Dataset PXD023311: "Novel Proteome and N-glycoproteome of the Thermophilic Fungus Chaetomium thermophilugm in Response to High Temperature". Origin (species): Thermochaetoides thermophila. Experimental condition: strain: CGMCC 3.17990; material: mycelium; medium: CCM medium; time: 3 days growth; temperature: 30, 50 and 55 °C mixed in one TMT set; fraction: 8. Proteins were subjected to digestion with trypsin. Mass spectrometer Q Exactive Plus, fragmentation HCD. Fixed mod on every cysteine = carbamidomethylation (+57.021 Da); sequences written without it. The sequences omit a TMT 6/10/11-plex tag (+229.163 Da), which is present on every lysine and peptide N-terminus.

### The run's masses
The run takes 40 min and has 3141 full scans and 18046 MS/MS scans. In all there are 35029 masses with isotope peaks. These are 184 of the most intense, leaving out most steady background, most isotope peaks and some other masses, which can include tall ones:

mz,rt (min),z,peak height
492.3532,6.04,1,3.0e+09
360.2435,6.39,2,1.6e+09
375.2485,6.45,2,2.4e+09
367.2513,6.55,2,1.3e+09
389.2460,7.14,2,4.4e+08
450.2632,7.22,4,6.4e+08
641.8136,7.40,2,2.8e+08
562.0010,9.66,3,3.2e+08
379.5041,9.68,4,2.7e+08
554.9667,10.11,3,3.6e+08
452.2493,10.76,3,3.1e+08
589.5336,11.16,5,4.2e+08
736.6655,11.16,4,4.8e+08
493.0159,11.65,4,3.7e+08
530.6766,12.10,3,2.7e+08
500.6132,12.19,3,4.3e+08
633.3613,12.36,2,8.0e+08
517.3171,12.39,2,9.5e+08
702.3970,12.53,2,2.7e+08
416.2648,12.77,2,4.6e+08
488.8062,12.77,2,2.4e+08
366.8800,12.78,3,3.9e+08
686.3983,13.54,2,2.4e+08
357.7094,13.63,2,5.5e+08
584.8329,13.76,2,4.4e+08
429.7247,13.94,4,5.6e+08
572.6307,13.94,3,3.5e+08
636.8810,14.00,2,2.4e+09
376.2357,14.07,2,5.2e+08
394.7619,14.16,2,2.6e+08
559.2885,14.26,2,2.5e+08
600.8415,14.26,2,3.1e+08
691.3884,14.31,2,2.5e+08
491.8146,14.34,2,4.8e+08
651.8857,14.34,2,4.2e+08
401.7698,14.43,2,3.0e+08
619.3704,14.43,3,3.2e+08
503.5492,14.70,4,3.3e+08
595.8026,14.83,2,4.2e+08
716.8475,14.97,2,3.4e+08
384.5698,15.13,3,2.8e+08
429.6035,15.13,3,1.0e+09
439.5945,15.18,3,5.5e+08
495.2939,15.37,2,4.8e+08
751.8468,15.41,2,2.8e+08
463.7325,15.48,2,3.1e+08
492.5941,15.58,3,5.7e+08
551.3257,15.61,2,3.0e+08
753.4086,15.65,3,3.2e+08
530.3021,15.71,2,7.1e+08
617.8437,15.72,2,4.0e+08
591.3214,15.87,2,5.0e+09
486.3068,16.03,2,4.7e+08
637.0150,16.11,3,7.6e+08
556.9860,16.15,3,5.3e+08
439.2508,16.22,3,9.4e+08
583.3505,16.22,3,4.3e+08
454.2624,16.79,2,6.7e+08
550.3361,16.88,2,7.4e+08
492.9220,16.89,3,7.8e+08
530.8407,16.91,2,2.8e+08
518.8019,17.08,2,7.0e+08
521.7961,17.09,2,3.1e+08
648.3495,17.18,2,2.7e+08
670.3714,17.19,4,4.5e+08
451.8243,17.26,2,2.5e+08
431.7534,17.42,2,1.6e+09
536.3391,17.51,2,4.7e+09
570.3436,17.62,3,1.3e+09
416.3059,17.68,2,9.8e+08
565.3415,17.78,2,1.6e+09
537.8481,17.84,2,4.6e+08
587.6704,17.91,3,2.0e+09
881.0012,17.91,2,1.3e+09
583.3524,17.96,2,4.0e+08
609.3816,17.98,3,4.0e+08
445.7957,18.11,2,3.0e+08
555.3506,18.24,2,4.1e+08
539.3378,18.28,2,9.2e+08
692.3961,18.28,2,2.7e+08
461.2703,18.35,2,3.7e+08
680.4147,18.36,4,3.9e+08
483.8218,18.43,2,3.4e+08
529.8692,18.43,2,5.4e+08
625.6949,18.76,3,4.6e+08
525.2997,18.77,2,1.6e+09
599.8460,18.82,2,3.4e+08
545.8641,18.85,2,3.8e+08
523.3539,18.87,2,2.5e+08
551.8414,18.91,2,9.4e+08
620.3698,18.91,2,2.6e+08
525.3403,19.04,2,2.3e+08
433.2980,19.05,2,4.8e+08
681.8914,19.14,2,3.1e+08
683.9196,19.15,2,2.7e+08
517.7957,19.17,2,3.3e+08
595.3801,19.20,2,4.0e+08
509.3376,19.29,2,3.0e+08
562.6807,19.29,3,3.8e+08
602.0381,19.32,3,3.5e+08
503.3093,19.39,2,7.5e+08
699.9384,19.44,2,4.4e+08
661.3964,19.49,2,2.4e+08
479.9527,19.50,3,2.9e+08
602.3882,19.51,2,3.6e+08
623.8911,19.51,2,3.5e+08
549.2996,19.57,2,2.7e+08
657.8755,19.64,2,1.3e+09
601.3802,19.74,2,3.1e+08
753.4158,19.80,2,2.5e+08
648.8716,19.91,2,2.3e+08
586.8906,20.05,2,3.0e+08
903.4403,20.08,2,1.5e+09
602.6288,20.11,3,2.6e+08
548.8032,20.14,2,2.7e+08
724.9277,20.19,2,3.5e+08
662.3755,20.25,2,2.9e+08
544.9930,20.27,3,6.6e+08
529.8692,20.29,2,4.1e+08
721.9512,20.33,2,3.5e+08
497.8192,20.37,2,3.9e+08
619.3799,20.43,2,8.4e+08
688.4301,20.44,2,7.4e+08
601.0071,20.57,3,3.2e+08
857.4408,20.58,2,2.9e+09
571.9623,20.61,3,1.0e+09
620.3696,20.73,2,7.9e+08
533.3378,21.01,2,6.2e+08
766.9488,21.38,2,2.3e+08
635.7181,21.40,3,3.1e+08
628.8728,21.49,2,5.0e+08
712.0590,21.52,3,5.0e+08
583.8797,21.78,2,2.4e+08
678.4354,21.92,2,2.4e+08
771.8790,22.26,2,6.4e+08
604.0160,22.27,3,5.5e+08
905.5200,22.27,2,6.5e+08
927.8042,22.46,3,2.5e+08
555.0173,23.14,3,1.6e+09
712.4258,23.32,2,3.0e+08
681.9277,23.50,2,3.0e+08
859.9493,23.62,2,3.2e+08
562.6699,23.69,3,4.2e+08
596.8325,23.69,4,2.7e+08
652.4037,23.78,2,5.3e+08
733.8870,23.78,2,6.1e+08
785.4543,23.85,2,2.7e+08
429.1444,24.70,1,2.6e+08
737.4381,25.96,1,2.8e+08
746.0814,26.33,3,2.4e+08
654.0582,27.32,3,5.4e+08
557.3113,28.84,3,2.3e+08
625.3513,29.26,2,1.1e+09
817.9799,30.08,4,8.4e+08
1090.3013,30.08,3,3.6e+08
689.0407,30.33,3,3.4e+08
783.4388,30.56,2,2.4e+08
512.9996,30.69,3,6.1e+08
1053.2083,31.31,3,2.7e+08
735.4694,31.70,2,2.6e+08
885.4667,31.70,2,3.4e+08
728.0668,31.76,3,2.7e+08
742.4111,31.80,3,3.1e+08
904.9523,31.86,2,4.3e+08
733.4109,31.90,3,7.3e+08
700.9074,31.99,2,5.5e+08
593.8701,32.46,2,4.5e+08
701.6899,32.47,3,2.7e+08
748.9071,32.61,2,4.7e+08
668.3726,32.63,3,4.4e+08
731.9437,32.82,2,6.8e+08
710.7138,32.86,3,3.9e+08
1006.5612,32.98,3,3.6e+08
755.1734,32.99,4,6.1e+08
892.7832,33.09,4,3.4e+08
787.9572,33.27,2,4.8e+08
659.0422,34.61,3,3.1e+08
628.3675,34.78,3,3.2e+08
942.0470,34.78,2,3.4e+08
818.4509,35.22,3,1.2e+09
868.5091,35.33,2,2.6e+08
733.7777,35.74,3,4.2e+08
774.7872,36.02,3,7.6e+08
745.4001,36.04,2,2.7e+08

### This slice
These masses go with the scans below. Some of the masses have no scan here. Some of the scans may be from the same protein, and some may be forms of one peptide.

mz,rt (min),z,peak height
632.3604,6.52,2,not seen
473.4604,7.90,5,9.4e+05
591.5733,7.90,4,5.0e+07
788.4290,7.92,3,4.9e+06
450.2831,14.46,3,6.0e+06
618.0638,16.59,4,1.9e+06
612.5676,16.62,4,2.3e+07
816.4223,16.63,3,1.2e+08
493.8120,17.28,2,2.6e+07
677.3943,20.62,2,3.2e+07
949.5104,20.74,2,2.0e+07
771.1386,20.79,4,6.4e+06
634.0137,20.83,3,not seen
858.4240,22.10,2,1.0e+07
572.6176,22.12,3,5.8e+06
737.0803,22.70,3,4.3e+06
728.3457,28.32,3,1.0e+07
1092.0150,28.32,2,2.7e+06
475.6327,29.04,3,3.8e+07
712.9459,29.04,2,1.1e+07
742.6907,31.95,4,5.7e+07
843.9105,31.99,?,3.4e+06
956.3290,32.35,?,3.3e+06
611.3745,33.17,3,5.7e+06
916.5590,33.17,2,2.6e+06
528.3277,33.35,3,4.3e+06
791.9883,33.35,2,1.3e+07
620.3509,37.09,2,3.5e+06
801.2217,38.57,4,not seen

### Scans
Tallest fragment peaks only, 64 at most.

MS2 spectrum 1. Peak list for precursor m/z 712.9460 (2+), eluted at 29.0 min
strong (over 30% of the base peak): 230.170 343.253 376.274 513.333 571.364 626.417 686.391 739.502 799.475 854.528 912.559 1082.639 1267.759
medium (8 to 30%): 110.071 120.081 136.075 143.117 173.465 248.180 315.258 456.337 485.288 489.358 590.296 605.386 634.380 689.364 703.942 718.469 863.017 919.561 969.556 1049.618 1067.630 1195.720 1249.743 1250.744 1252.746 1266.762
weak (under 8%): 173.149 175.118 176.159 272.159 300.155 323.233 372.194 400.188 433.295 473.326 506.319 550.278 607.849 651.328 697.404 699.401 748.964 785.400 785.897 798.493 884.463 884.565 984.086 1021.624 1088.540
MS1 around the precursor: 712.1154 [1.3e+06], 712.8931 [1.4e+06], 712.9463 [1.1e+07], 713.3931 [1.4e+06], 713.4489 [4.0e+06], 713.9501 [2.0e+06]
Peak assignments: 376.274 y1, 513.333 y2, 626.417 y3, 739.502 y4, 854.528 y5, 969.556 y6, 1082.639 y7, 343.253 b1, 456.337 b2, 571.364 b3, 686.391 b4, 799.475 b5, 912.559 b6, 1049.618 b7, 315.258 a1, 884.565 a6, 1021.624 a7, 703.942 prec-H2O^2, 110.071 imm. H, 230.170 cleaved tag
Peptide matches:
- IIDDLIHK (99%)
Protein: DM2 domain-containing protein (CTHT_0000310, G0RXT4, Chaetomium thermophilum)
Probably co-isolated: SDSAVVANDFLHTPFMR, charge 3, m/z 712.69; its peaks: 175.118 y1, 550.278 y4, 590.296 b4, 651.328 y5, 689.364 b5, 1088.540 b9

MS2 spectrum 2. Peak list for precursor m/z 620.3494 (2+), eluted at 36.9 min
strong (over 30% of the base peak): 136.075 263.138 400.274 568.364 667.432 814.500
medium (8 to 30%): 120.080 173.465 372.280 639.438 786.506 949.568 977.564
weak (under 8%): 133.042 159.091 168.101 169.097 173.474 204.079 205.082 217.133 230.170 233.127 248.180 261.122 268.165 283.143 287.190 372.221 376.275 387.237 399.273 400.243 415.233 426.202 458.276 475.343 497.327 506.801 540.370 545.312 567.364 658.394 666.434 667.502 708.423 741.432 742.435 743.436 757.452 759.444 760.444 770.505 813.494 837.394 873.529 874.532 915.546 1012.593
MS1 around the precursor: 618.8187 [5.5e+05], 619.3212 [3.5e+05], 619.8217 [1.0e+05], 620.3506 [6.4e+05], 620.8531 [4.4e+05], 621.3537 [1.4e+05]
Peak assignments: 263.138 y2, 426.202 y3, 287.190 b1, 400.274 b2, 497.327 b3, 568.364 b4, 667.432 b5, 814.500 b6, 977.564 b7, 372.280 a2, 540.370 a4, 639.438 a5, 786.506 a6, 949.568 a7, 169.097 internal PA, 233.127 internal YP-CO, 261.122 internal YP, 268.165 internal PAV, 415.233 internal PAVF, 120.080 imm. F, 136.075 imm. Y, 230.170 cleaved tag
Peptide matches:
- GIPAVFYPF (99%)
Protein: Putative SCP160 protein (CTHT_0044100, G0S906, Chaetomium thermophilum)

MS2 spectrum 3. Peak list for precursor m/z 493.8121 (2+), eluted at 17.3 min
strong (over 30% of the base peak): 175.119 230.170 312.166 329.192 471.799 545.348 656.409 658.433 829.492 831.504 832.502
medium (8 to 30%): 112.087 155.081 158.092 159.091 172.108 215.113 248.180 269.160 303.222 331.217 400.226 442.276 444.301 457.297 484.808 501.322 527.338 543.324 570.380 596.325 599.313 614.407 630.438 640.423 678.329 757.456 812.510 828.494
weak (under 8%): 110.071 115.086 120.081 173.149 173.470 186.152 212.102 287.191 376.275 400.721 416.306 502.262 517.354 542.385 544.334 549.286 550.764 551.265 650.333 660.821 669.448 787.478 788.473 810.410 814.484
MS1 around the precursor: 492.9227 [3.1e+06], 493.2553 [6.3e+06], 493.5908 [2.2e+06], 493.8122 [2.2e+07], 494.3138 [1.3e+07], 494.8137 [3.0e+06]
Peak assignments: 175.119 y1, 329.192 y3, 442.276 y4, 543.324 y5, 656.409 y6, 331.217 b1, 444.301 b2, 545.348 b3, 658.433 b4, 812.510 b6, 158.092 y1-NH3, 215.113 y2-NH3, 312.166 y3-NH3, 527.338 b3-H2O, 640.423 b4-H2O, 303.222 a1, 416.306 a2, 517.354 a3, 630.438 a4, 484.808 prec-H2O^2, 155.081 internal PG, 112.087 imm. R-NH3, 230.170 cleaved tag
Peptide matches:
- TLTIPGR (99%)
Protein: Putative SCP160 protein (CTHT_0044100, G0S906, Chaetomium thermophilum)
Probably co-isolated: AVGIVPNPPETR, charge 3, m/z 493.62; its peaks: 457.297 b3, 502.262 y4, 570.380 b4, 599.313 y5, 669.448 b5, 810.410 y7

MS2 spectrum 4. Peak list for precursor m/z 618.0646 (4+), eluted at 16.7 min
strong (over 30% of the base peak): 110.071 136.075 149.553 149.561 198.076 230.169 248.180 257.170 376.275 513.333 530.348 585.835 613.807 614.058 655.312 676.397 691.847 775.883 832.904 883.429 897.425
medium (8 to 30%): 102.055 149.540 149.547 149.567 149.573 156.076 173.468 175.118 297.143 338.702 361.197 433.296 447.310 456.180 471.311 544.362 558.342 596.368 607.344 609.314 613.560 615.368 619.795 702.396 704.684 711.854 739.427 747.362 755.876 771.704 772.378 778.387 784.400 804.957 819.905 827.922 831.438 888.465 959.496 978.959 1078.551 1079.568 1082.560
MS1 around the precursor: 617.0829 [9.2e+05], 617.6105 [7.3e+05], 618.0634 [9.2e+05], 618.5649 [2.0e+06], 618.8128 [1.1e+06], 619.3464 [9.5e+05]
Peak assignments: 376.275 y1, 513.333 y2, 257.170 y2^2, 676.397 y3, 338.702 y3^2, 691.847 y9^2, 755.876 y10^2, 819.905 y12^2, 471.311 b3, 558.342 b4, 615.368 b5, 702.396 b6, 831.438 b7, 888.465 b8, 959.496 b9, 747.362 y10-NH3^2, 530.348 a4, 613.560 prec-H2O^4, 613.807 prec-NH3^4, 102.055 imm. E, 110.071 imm. H, 136.075 imm. Y, 230.169 cleaved tag, 614.058 prec-NH3^4 iso1
Peptide matches:
- AIGSGSEGAQAELQNEYHK with a sodium ion in place of a proton (+21.982 Da) (unlocalised) (90%)
Protein: Proteasome alpha-type subunits domain-containing protein (CTHT_0029600, G0S8E5, Chaetomium thermophilum)

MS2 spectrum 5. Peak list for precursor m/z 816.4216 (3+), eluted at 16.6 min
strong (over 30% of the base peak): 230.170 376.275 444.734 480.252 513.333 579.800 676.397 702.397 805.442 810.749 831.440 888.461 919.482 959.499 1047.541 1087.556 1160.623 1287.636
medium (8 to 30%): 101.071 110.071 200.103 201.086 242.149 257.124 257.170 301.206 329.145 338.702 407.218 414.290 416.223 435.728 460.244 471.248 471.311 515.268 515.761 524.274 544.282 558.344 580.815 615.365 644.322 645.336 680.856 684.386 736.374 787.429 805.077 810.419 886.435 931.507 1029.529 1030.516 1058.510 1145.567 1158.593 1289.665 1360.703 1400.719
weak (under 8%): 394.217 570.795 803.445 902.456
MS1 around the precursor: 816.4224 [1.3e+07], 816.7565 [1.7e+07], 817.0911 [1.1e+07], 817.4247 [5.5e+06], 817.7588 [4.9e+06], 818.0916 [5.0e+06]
Against scan 4, this peptide measures about 21.99 Da lighter. The peaks in common include scan 4's b7, b8, b9, y1, y2, y2^2, y3 and y3^2. Shifted by that mass, divided by the ion's charge: that scan's y9^2 to 680.856.
Peak assignments: 376.275 y1, 513.333 y2, 257.170 y2^2, 676.397 y3, 338.702 y3^2, 805.442 y4, 919.482 y5, 460.244 y5^2, 1047.541 y6, 524.274 y6^2, 1160.623 y7, 580.815 y7^2, 1289.665 y8, 645.336 y8^2, 1360.703 y9, 680.856 y9^2, 301.206 b1, 414.290 b2, 471.311 b3, 558.344 b4, 615.365 b5, 702.397 b6, 831.440 b7, 888.461 b8, 959.499 b9, 1087.556 b10, 1158.593 b11, 1287.636 b12, 1400.719 b13, 787.429 y4-H2O, 394.217 y4-H2O^2, 902.456 y5-NH3, 1029.529 y6-H2O, 1030.516 y6-NH3, 515.268 y6-H2O^2, 515.761 y6-NH3^2, 736.374 y10-NH3^2, 684.386 b6-H2O, 803.445 a7, 931.507 a9, 810.419 prec-H2O^3, 810.749 prec-NH3^3, 200.103 internal AQ, 201.086 internal AE, 242.149 internal LQ, 257.124 internal GAQ, 329.145 internal QAE, 101.071 imm. Q, 110.071 imm. H, 230.170 cleaved tag
Peptide matches:
- AIGSGSEGAQAELQNEYHK (99%)
Protein: Proteasome alpha-type subunits domain-containing protein (CTHT_0029600, G0S8E5, Chaetomium thermophilum)

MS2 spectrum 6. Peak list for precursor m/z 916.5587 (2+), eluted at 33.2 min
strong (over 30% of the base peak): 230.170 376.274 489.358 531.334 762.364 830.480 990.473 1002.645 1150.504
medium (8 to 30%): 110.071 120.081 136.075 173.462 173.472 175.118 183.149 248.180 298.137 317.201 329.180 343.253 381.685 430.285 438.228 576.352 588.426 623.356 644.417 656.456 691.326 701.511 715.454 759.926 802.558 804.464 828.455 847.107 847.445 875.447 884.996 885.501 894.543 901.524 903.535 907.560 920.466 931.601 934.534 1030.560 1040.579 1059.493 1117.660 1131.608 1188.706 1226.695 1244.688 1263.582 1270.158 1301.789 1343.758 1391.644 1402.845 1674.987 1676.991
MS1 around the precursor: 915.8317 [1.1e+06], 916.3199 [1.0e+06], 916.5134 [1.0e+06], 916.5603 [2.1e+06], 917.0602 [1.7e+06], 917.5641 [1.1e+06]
Peak assignments: 376.274 y1, 489.358 y2, 588.426 y3, 701.511 y4, 802.558 y5, 931.601 y6, 1002.645 y7, 1117.660 y8, 1188.706 y9, 1301.789 y10, 1402.845 y11, 317.201 b1, 430.285 b2, 531.334 b3, 644.417 b4, 715.454 b5, 830.480 b6, 901.524 b7, 1030.560 b8, 1131.608 b9, 1244.688 b10, 1343.758 b11, 1226.695 b10-H2O, 907.560 prec-H2O^2, 230.170 cleaved tag
Peptide matches:
- SLTLADAETLVLK (99%)
Protein: Proteasome alpha-type subunits domain-containing protein (CTHT_0029600, G0S8E5, Chaetomium thermophilum)

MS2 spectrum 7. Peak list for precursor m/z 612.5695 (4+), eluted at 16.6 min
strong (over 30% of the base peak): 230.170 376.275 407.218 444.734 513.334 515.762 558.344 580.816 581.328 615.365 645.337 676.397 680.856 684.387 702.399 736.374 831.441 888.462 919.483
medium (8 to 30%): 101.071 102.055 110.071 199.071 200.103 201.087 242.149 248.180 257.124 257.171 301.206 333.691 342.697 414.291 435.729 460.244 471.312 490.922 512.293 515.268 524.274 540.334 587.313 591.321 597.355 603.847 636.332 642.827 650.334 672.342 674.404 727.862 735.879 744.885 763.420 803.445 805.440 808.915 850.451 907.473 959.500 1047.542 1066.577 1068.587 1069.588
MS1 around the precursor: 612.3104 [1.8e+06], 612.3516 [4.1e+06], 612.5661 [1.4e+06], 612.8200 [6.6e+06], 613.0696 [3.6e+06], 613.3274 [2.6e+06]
Same neutral mass as scan 5, at another charge and at about the same time. Recurring here: scan 5's y4, y5, y5^2, y6, y6^2, y7^2, y8^2 and y9^2.
Peak assignments: 376.275 y1, 513.334 y2, 257.171 y2^2, 676.397 y3, 805.440 y4, 919.483 y5, 460.244 y5^2, 1047.542 y6, 524.274 y6^2, 580.816 y7^2, 645.337 y8^2, 680.856 y9^2, 744.885 y10^2, 808.915 y12^2, 301.206 b1, 414.291 b2, 471.312 b3, 558.344 b4, 615.365 b5, 702.399 b6, 831.441 b7, 888.462 b8, 959.500 b9, 515.268 y6-H2O^2, 515.762 y6-NH3^2, 636.332 y8-H2O^2, 672.342 y9-NH3^2, 735.879 y10-H2O^2, 736.374 y10-NH3^2, 540.334 b4-H2O, 597.355 b5-H2O, 684.387 b6-H2O, 674.404 a6, 803.445 a7, 200.103 internal AQ, 201.087 internal AE, 242.149 internal LQ, 257.124 internal GAQ, 101.071 imm. Q, 102.055 imm. E, 110.071 imm. H, 230.170 cleaved tag
Peptide matches:
- AIGSGSEGAQAELQNEYHK (99%)
Protein: Proteasome alpha-type subunits domain-containing protein (CTHT_0029600, G0S8E5, Chaetomium thermophilum)

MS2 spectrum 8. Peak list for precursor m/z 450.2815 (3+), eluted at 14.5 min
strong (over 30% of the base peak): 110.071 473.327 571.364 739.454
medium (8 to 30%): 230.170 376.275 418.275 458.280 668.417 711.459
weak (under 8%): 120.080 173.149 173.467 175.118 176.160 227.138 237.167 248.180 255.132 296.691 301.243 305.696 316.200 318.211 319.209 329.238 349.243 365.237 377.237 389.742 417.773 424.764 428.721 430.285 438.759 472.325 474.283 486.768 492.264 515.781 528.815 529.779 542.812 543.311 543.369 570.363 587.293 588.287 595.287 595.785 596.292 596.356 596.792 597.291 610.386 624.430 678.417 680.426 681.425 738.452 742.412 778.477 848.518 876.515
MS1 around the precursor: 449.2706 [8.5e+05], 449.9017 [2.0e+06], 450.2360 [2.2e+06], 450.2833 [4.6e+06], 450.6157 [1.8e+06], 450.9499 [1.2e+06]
Peak assignments: 376.275 y1, 473.327 y2, 237.167 y2^2, 610.386 y3, 305.696 y3^2, 681.425 y4, 778.477 y5, 389.742 y5^2, 329.238 b1, 458.280 b2, 571.364 b3, 668.417 b4, 739.454 b5, 876.515 b6, 438.759 b6^2, 301.243 a1, 430.285 a2, 543.369 a3, 711.459 a5, 848.518 a6, 110.071 imm. H, 230.170 cleaved tag
Peptide matches:
- VELPAHPK (99%)
Protein: Bromo domain-containing protein (CTHT_0058510, G0SCV5, Chaetomium thermophilum)

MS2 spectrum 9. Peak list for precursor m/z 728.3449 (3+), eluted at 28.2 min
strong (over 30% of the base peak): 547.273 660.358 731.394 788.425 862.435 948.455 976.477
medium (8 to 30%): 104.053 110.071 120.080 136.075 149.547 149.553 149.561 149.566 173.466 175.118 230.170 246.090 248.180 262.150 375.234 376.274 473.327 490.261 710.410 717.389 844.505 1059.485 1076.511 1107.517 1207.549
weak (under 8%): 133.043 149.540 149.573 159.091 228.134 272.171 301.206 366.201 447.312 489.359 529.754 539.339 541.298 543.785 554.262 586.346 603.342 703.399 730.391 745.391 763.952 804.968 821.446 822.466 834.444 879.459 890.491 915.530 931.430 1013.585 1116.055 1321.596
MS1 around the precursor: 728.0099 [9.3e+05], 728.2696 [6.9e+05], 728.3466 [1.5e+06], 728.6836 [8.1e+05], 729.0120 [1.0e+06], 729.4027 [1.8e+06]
Peak assignments: 175.118 y1, 262.150 y2, 375.234 y3, 490.261 y4, 603.342 y5, 717.389 y6, 788.425 y7, 948.455 y8, 1076.511 y9, 1207.549 y10, 1321.596 y11, 301.206 b1, 547.273 b3, 660.358 b4, 731.394 b5, 862.435 b6, 976.477 b7, 1107.517 b8, 931.430 y8-NH3, 1059.485 y9-NH3, 529.754 y9-H2O^2, 703.399 a5, 834.444 a6, 228.134 internal NL, 246.090 internal MN, 104.053 imm. M, 133.043 imm. C(cam), 230.170 cleaved tag
Peptide matches:
- AMDLAMNMQCANLDISR (99%)
Protein: Putative SCP160 protein (CTHT_0044100, G0S906, Chaetomium thermophilum)

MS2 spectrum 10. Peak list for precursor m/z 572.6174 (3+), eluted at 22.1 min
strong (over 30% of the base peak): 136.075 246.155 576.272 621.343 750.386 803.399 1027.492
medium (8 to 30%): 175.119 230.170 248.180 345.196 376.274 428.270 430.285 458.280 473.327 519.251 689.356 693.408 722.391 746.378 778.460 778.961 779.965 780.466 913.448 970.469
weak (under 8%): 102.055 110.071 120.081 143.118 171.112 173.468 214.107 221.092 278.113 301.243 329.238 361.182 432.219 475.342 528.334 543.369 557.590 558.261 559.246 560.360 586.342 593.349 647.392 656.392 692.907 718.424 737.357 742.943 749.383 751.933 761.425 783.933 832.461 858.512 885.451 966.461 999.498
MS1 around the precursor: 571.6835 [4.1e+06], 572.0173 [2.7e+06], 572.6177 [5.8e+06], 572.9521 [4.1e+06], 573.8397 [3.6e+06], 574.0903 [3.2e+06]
Peak assignments: 175.119 y1, 246.155 y2, 361.182 y3, 432.219 y4, 519.251 y5, 576.272 y6, 689.356 y7, 746.378 y8, 803.399 y9, 966.461 y10, 345.196 b1, 458.280 b2, 621.343 b3, 750.386 b4, 913.448 b5, 970.469 b6, 1027.492 b7, 558.261 y6-H2O, 559.246 y6-NH3, 430.285 a2, 593.349 a3, 722.391 a4, 885.451 a5, 999.498 a7, 143.118 internal GL-CO, 171.112 internal GL, 221.092 internal YG, 278.113 internal YGG, 102.055 imm. E, 136.075 imm. Y, 230.170 cleaved tag
Peptide matches:
- DLYEYGGLGSADAR (99%)
Protein: Altered inheritance of mitochondria protein 24, mitochondrial (CTHT_0050020, G0SBE8, Chaetomium thermophilum)

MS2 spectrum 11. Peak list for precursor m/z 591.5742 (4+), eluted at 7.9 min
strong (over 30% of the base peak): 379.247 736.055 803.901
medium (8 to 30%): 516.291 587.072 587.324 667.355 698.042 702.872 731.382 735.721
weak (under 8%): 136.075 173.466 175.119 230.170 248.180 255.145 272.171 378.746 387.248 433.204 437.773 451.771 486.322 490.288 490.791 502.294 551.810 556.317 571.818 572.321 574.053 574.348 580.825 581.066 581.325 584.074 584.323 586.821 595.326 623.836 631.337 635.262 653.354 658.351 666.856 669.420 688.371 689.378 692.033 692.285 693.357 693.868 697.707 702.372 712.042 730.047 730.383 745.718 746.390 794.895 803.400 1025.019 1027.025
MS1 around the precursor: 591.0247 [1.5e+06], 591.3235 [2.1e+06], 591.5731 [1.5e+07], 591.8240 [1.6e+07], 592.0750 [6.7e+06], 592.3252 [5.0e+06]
Peak assignments: 175.119 y1, 272.171 y2, 379.247 y5^2, 631.337 y11^2, 666.856 y12^2, 731.382 y13^2, 387.248 b3^2, 451.771 b4^2, 516.291 b5^2, 551.810 b6^2, 595.326 b7^2, 623.836 b8^2, 667.355 b9^2, 702.872 b10^2, 746.390 b11^2, 803.901 b12^2, 698.042 b15^3, 255.145 y2-NH3, 669.420 y4-NH3, 658.351 b9-H2O^2, 693.868 b10-H2O^2, 794.895 b12-H2O^2, 587.072 prec-H2O^4, 486.322 internal AGK, 230.170 cleaved tag, 587.324 prec-H2O^4 iso1
Peptide matches:
- GKEEEASGSASDAGKPR (99%)
Protein: Putative SCP160 protein (CTHT_0044100, G0S906, Chaetomium thermophilum)

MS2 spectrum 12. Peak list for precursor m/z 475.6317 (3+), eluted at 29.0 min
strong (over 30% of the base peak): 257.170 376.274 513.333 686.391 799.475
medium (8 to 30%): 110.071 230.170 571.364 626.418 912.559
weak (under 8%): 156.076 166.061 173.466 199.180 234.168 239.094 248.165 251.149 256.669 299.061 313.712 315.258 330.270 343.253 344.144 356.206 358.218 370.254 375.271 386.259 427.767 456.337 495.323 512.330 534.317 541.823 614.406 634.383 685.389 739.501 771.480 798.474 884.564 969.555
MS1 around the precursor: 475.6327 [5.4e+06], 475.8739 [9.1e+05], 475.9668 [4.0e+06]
The same neutral mass as scan 1, at another charge and at about the same time. Recurring here: that scan's b4, b5, b6, y1, y2, y3, y4 and y6.
Peak assignments: 376.274 y1, 513.333 y2, 257.170 y2^2, 626.418 y3, 313.712 y3^2, 739.501 y4, 370.254 y4^2, 427.767 y5^2, 969.555 y6, 541.823 y7^2, 343.253 b1, 456.337 b2, 571.364 b3, 686.391 b4, 799.475 b5, 912.559 b6, 495.323 y2-H2O, 315.258 a1, 771.480 a5, 884.564 a6, 251.149 internal IH, 344.144 internal IDD, 110.071 imm. H, 230.170 cleaved tag
Peptide matches:
- IIDDLIHK (99%)
Protein: DM2 domain-containing protein (CTHT_0000310, G0RXT4, Chaetomium thermophilum)

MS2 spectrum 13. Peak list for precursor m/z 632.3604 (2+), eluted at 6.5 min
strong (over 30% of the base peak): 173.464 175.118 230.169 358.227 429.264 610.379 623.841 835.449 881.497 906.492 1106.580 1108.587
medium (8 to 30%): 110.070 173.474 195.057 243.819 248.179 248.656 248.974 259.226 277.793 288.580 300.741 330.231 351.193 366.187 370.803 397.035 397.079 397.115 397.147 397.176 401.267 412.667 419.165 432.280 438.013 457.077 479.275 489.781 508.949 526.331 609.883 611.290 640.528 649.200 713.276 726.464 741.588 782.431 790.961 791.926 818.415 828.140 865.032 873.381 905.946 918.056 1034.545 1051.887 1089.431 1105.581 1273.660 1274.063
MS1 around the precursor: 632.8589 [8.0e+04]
Peak assignments: 175.118 y1, 835.449 y9, 906.492 y10, 358.227 b1, 429.264 b2, 782.431 b7, 881.497 b8, 366.187 y3-NH3, 818.415 y9-NH3, 330.231 a1, 401.267 a2, 623.841 prec-NH3^2, 110.070 imm. H, 230.169 cleaved tag
Peptide matches:
- QAPGGAAVHAR (95%)
Protein: Putative SCP160 protein (CTHT_0044100, G0S906, Chaetomium thermophilum)

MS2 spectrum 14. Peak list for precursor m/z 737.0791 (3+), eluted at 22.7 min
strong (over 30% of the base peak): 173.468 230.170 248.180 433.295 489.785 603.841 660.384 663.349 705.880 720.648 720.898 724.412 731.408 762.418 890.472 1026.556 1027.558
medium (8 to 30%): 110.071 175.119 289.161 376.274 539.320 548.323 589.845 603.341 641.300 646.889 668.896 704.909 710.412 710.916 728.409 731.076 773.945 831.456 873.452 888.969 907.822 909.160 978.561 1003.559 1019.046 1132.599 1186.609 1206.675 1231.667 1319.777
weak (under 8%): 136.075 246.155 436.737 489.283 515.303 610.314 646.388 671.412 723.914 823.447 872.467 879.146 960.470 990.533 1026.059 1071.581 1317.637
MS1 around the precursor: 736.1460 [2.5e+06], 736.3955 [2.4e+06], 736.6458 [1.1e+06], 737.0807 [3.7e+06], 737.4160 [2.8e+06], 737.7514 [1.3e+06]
Peak assignments: 376.274 y1, 433.295 y2, 548.323 y3, 663.349 y4, 762.418 y5, 890.472 y6, 1003.559 y7, 1132.599 y8, 1231.667 y9, 978.561 b4, 489.785 b4^2, 539.320 b5^2, 1206.675 b6, 603.841 b6^2, 660.384 b7^2, 724.412 b8^2, 773.945 b9^2, 831.456 b10^2, 888.969 b11^2, 872.467 y6-H2O, 873.452 y6-NH3, 436.737 y6-H2O^2, 731.076 prec-H2O^3, 731.408 prec-NH3^3, 230.170 cleaved tag
Peptide matches:
- EKFDVEIQVDDGK (98%)
Protein: Putative SCP160 protein (CTHT_0044100, G0S906, Chaetomium thermophilum)
Probably co-isolated: GLDLSQLDDNR, charge 2, m/z 737.89; its peaks: 175.119 y1, 289.161 y2, 515.303 b3, 960.470 y8, 1071.581 b8, 1186.609 b9

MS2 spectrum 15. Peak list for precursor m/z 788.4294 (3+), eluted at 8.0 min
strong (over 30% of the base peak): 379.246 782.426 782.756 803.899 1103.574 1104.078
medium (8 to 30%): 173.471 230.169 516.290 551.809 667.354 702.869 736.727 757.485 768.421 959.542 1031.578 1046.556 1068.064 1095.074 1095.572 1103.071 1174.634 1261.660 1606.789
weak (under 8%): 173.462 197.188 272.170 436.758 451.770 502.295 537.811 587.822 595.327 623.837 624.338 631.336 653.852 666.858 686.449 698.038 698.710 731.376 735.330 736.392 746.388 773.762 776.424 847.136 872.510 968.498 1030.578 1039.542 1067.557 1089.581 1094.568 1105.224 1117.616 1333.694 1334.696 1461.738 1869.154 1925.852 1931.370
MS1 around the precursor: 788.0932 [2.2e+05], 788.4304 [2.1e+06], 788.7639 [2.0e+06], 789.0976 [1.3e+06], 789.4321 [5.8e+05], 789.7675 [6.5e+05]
The same neutral mass as scan 11, in a different charge state and at about the same time. Shared peaks include scan 11's b10^2, b11^2, b12^2, y2, y5^2, y11^2, y12^2 and y13^2.
Peak assignments: 272.170 y2, 686.449 y4, 757.485 y5, 379.246 y5^2, 872.510 y6, 436.758 y6^2, 959.542 y7, 1030.578 y8, 1117.616 y9, 1174.634 y10, 587.822 y10^2, 1261.660 y11, 631.336 y11^2, 666.858 y12^2, 1461.738 y13, 731.376 y13^2, 451.770 b4^2, 1031.578 b5, 516.290 b5^2, 551.809 b6^2, 595.327 b7^2, 623.837 b8^2, 1333.694 b9, 667.354 b9^2, 702.869 b10^2, 746.388 b11^2, 1606.789 b12, 803.899 b12^2, 1046.556 b15^2, 1095.074 b16^2, 782.426 prec-H2O^3, 782.756 prec-NH3^3, 230.169 cleaved tag, 624.338 b8^2 iso1, 1095.572 b16^2 iso1, 1334.696 b9 iso1
Peptide matches:
- GKEEEASGSASDAGKPR (99%)
Protein: Putative SCP160 protein (CTHT_0044100, G0S906, Chaetomium thermophilum)

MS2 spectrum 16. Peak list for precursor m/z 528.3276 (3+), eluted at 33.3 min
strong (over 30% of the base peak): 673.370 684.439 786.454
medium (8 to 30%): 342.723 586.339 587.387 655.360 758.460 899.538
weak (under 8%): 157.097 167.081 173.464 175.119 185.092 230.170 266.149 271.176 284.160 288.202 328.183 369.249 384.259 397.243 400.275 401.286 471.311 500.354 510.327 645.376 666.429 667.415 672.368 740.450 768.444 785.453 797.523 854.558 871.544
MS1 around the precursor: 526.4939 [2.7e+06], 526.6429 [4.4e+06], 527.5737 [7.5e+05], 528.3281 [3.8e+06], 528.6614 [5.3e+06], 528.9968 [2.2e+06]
Peak assignments: 175.119 y1, 288.202 y2, 401.286 y3, 500.354 y4, 587.387 y5, 684.439 y6, 342.723 y6^2, 797.523 y7, 400.275 b2, 471.311 b3, 586.339 b4, 673.370 b5, 786.454 b6, 899.538 b7, 271.176 y2-NH3, 384.259 y3-NH3, 666.429 y6-H2O, 667.415 y6-NH3, 655.360 b5-H2O, 768.444 b6-H2O, 645.376 a5, 758.460 a6, 871.544 a7, 157.097 internal PS-CO, 167.081 internal PS-H2O, 185.092 internal PS, 266.149 internal PSV-H2O, 284.160 internal PSV, 397.243 internal LPSV, 510.327 internal PSVLI, 230.170 cleaved tag
Peptide matches:
- GLADSLLPSVLIR (99%)
Protein: Bromo domain-containing protein (CTHT_0058510, G0SCV5, Chaetomium thermophilum)

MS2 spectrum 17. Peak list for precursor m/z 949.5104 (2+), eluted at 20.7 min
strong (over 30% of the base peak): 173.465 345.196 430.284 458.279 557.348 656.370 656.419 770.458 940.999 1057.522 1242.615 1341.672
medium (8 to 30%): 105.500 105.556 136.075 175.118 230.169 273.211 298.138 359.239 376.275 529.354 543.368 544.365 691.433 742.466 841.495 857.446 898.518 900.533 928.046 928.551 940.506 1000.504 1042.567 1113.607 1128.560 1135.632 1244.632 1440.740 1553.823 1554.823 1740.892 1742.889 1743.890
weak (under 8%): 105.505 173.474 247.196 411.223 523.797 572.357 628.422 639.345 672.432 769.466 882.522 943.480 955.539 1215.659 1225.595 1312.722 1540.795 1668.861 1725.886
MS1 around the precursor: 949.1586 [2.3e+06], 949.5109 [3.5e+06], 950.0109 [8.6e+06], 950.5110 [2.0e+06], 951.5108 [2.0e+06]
Peak assignments: 175.118 y1, 359.239 y3, 656.370 y6, 943.480 y9, 1000.504 y10, 1057.522 y11, 1128.560 y12, 1341.672 y14, 1440.740 y15, 1553.823 y16, 345.196 b1, 458.279 b2, 557.348 b3, 656.419 b4, 770.458 b5, 841.495 b6, 898.518 b7, 955.539 b8, 1042.567 b9, 1113.607 b10, 639.345 y6-NH3, 430.284 a2, 529.354 a3, 628.422 a4, 742.466 a5, 940.506 prec-H2O^2, 940.999 prec-NH3^2, 298.138 internal AEP, 411.223 internal PAEL, 230.169 cleaved tag, 1554.823 y16 iso1
Peptide matches:
- DLVVNAGGSAEPAELAR (99%)
Protein: Putative SCP160 protein (CTHT_0044100, G0S906, Chaetomium thermophilum)

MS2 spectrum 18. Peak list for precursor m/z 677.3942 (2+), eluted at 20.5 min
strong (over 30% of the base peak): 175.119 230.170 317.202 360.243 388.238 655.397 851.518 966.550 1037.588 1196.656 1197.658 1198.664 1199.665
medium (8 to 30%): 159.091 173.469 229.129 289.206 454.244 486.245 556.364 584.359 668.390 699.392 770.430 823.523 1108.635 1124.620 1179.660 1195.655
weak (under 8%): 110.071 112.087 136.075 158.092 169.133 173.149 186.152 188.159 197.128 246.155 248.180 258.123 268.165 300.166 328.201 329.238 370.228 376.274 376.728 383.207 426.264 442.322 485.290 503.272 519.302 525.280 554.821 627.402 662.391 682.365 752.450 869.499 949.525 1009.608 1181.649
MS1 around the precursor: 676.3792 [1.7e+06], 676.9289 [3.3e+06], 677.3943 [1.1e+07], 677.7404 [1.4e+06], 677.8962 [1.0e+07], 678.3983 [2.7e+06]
Peak assignments: 175.119 y1, 246.155 y2, 503.272 y4, 699.392 y6, 770.430 y7, 869.499 y8, 966.550 y9, 519.302 y10^2, 317.202 b1, 388.238 b2, 485.290 b3, 584.359 b4, 655.397 b5, 752.450 b6, 851.518 b7, 1037.588 b8, 1108.635 b9, 1179.660 b10, 158.092 y1-NH3, 229.129 y2-NH3, 300.166 y3-NH3, 486.245 y4-NH3, 682.365 y6-NH3, 949.525 y9-NH3, 370.228 b2-H2O, 289.206 a1, 360.243 a2, 556.364 a4, 627.402 a5, 823.523 a7, 668.390 prec-H2O^2, 169.133 internal PV-CO, 197.128 internal PV, 258.123 internal WA, 268.165 internal APV, 383.207 internal PVW, 454.244 internal APVW, 525.280 internal PVWAA, 112.087 imm. R-NH3, 159.091 imm. W, 230.170 cleaved tag
Peptide matches:
- SAPVAPVWAAR (99%)
Protein: Putative SCP160 protein (CTHT_0044100, G0S906, Chaetomium thermophilum)

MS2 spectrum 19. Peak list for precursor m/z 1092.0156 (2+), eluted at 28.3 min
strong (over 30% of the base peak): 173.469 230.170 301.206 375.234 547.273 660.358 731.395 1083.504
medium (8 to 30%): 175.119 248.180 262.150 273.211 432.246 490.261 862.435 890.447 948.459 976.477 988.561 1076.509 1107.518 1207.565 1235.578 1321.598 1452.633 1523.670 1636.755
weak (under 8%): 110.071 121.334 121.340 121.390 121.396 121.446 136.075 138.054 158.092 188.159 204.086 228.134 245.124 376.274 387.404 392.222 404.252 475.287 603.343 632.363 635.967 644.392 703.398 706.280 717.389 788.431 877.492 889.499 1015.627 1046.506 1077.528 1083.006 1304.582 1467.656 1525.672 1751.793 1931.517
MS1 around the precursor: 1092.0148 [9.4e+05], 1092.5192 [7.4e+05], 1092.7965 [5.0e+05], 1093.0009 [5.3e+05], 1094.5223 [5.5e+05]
The same neutral mass as scan 9, at another charge and at about the same time. Shared peaks include that scan's y4, y5, y6, y7, y8, y9, y10 and y11.
Peak assignments: 175.119 y1, 262.150 y2, 375.234 y3, 490.261 y4, 603.343 y5, 717.389 y6, 788.431 y7, 948.459 y8, 1076.509 y9, 1207.565 y10, 1321.598 y11, 1452.633 y12, 1523.670 y13, 1636.755 y14, 1751.793 y15, 301.206 b1, 432.246 b2, 547.273 b3, 660.358 b4, 731.395 b5, 862.435 b6, 976.477 b7, 1107.518 b8, 1235.578 b9, 158.092 y1-NH3, 245.124 y2-NH3, 1304.582 y11-NH3, 273.211 a1, 404.252 a2, 632.363 a4, 703.398 a5, 1083.006 prec-H2O^2, 1083.504 prec-NH3^2, 228.134 internal NL, 230.170 cleaved tag
Peptide matches:
- AMDLAMNMQCANLDISR (99%)
Protein: Putative SCP160 protein (CTHT_0044100, G0S906, Chaetomium thermophilum)

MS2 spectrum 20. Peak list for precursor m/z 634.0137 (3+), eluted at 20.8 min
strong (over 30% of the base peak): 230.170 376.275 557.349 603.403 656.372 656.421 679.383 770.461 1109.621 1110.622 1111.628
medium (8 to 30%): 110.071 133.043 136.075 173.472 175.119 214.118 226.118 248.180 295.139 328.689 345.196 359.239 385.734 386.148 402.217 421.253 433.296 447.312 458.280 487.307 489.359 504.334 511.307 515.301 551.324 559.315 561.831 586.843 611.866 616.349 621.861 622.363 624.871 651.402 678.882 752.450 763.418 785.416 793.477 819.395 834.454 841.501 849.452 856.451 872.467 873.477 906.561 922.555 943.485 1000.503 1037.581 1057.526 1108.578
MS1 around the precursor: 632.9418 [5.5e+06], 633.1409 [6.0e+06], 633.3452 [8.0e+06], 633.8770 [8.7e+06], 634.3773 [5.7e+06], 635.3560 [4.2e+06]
Peak assignments: 175.119 y1, 359.239 y3, 559.315 y5, 656.372 y6, 328.689 y6^2, 785.416 y7, 856.451 y8, 943.485 y9, 1000.503 y10, 1057.526 y11, 345.196 b1, 458.280 b2, 557.349 b3, 656.421 b4, 770.461 b5, 841.501 b6, 752.450 b5-H2O, 230.170 cleaved tag
Peptide matches:
- DLVVNAGGSAEPAELAR at M+2 (99%)
Protein: Putative SCP160 protein (CTHT_0044100, G0S906, Chaetomium thermophilum)

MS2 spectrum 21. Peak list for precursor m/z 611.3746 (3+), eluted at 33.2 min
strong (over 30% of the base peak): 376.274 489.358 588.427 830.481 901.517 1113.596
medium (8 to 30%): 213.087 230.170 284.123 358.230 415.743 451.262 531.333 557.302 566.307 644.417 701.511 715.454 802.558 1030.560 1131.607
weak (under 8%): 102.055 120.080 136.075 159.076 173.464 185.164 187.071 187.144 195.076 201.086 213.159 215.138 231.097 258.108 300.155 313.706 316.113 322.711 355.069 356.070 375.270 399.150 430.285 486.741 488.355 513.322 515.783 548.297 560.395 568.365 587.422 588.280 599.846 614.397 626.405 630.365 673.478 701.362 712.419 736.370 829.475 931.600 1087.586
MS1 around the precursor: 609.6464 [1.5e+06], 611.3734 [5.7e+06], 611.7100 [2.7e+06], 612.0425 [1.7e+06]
The same neutral mass as scan 6, in a different charge state and at about the same time. Recurring here: scan 6's b8, b9, y1, y2, y3, y4, y5 and y6.
Peak assignments: 376.274 y1, 489.358 y2, 588.427 y3, 701.511 y4, 802.558 y5, 931.600 y6, 430.285 b2, 531.333 b3, 644.417 b4, 715.454 b5, 830.481 b6, 901.517 b7, 1030.560 b8, 1131.607 b9, 513.322 b3-H2O, 626.405 b4-H2O, 1113.596 b9-H2O, 159.076 internal AD-CO, 185.164 internal LV-CO, 187.071 internal AD, 187.144 internal LT-CO, 201.086 internal AE, 213.087 internal ET-H2O, 213.159 internal LV, 215.138 internal LT, 231.097 internal ET, 258.108 internal ADA, 300.155 internal LAD, 316.113 internal DAE, 102.055 imm. E, 230.170 cleaved tag
Peptide matches:
- SLTLADAETLVLK (99%)
Protein: Proteasome alpha-type subunits domain-containing protein (CTHT_0029600, G0S8E5, Chaetomium thermophilum)

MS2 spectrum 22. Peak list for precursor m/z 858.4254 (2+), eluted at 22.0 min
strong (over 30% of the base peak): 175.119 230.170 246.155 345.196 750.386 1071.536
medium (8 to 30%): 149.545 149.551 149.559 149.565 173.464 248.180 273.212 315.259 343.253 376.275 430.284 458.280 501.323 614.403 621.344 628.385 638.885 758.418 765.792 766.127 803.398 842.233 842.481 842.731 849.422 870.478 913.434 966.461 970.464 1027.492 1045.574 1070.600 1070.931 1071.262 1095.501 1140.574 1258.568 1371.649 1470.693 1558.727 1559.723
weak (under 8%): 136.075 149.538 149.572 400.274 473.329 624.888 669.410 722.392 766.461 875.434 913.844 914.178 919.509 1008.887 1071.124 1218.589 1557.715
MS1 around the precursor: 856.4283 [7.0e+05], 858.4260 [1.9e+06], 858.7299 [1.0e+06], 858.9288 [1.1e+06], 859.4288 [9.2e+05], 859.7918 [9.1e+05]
Same neutral mass as scan 10, at another charge and at about the same time. The peaks in common include that scan's b3, b4, b6, b7, y1, y2, y9 and y10.
Peak assignments: 175.119 y1, 246.155 y2, 803.398 y9, 966.461 y10, 1095.501 y11, 1258.568 y12, 1371.649 y13, 345.196 b1, 458.280 b2, 621.344 b3, 750.386 b4, 970.464 b6, 1027.492 b7, 1140.574 b8, 1470.693 b12, 430.284 a2, 722.392 a4, 849.422 prec-H2O^2, 136.075 imm. Y, 230.170 cleaved tag
Peptide matches:
- DLYEYGGLGSADAR (99%)
Protein: Altered inheritance of mitochondria protein 24, mitochondrial (CTHT_0050020, G0SBE8, Chaetomium thermophilum)

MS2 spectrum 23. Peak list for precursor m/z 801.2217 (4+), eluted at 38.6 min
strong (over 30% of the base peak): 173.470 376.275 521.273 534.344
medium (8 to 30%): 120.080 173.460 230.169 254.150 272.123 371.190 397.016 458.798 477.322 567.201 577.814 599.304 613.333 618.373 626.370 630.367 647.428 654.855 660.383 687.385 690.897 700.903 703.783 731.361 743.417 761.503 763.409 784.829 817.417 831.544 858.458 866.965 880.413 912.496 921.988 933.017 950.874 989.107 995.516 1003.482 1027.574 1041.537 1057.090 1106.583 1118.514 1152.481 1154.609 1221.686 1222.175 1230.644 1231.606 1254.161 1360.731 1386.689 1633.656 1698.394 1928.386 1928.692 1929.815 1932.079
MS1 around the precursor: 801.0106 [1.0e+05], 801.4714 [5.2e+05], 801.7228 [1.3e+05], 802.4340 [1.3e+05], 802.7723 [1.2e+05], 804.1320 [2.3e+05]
Peak assignments: 376.275 y1, 477.322 y2, 534.344 y3, 647.428 y4, 831.544 y6, 989.107 y14^2, 630.367 b4, 687.385 b5, 912.496 b7, 1041.537 b8, 1221.686 b19^2, 371.190 internal QEI, 120.080 imm. F, 230.169 cleaved tag
Peptide matches:
- VEATGPQEIATQALKDFIAIIGTK (99%)
Protein: Putative SCP160 protein (CTHT_0044100, G0S906, Chaetomium thermophilum)

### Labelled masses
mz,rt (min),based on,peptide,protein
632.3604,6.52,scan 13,QAPGGAAVHAR,Putative SCP160 protein (G0S906)
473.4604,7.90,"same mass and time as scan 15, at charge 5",GKEEEASGSASDAGKPR,Putative SCP160 protein (G0S906)
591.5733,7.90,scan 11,GKEEEASGSASDAGKPR,Putative SCP160 protein (G0S906)
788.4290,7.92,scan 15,GKEEEASGSASDAGKPR,Putative SCP160 protein (G0S906)
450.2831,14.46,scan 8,VELPAHPK,Bromo domain-containing protein (G0SCV5)
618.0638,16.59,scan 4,AIGSGSEGAQAELQNEYHK with a sodium ion in place of a proton (+21.982 Da); the site is not settled,Proteasome alpha-type subunits domain-containing protein (G0S8E5)
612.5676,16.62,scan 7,AIGSGSEGAQAELQNEYHK,Proteasome alpha-type subunits domain-containing protein (G0S8E5)
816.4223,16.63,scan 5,AIGSGSEGAQAELQNEYHK,Proteasome alpha-type subunits domain-containing protein (G0S8E5)
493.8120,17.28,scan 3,TLTIPGR,Putative SCP160 protein (G0S906)
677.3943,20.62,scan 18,SAPVAPVWAAR,Putative SCP160 protein (G0S906)
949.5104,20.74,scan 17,DLVVNAGGSAEPAELAR,Putative SCP160 protein (G0S906)
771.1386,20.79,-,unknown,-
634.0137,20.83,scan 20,DLVVNAGGSAEPAELAR at M+2,Putative SCP160 protein (G0S906)
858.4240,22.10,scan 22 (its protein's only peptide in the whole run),DLYEYGGLGSADAR,"Altered inheritance of mitochondria protein 24, mitochondrial (G0SBE8) (rests on one peptide)"
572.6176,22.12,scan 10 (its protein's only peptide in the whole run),DLYEYGGLGSADAR,"Altered inheritance of mitochondria protein 24, mitochondrial (G0SBE8) (rests on one peptide)"
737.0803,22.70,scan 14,EKFDVEIQVDDGK,Putative SCP160 protein (G0S906)
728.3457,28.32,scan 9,AMDLAMNMQCANLDISR,Putative SCP160 protein (G0S906)
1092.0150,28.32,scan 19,AMDLAMNMQCANLDISR,Putative SCP160 protein (G0S906)
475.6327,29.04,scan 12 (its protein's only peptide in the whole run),IIDDLIHK,DM2 domain-containing protein (G0RXT4) (rests on one peptide)
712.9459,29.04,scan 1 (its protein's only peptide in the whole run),IIDDLIHK,DM2 domain-containing protein (G0RXT4) (rests on one peptide)
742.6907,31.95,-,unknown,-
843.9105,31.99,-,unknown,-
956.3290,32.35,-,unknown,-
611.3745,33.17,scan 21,SLTLADAETLVLK,Proteasome alpha-type subunits domain-containing protein (G0S8E5)
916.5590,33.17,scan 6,SLTLADAETLVLK,Proteasome alpha-type subunits domain-containing protein (G0S8E5)
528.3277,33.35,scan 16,GLADSLLPSVLIR,Bromo domain-containing protein (G0SCV5)
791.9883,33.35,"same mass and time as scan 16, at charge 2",GLADSLLPSVLIR,Bromo domain-containing protein (G0SCV5)
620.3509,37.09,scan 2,GIPAVFYPF,Putative SCP160 protein (G0S906)
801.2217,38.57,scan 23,VEATGPQEIATQALKDFIAIIGTK,Putative SCP160 protein (G0S906)

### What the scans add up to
- Scans 2, 3, 9, 11, 13, 14, 15, 17, 18, 19, 20 and 23: 9 peptides of Putative SCP160 protein (CTHT_0044100, G0S906, Chaetomium thermophilum). These scans cover residues 84-94, 131-137, 186-209, 299-307, 443-459, 463-473, 728-740, 809-825 and 958-974 of its 1279 residues.
- Scans 4, 5, 6, 7 and 21: 2 peptides of Proteasome alpha-type subunits domain-containing protein (CTHT_0029600, G0S8E5, Chaetomium thermophilum). These scans cover residues 186-217 of its 261 residues.
- Scans 8 and 16: 2 peptides of Bromo domain-containing protein (CTHT_0058510, G0SCV5, Chaetomium thermophilum). These scans cover residues 537-549 and 562-569 of its 679 residues.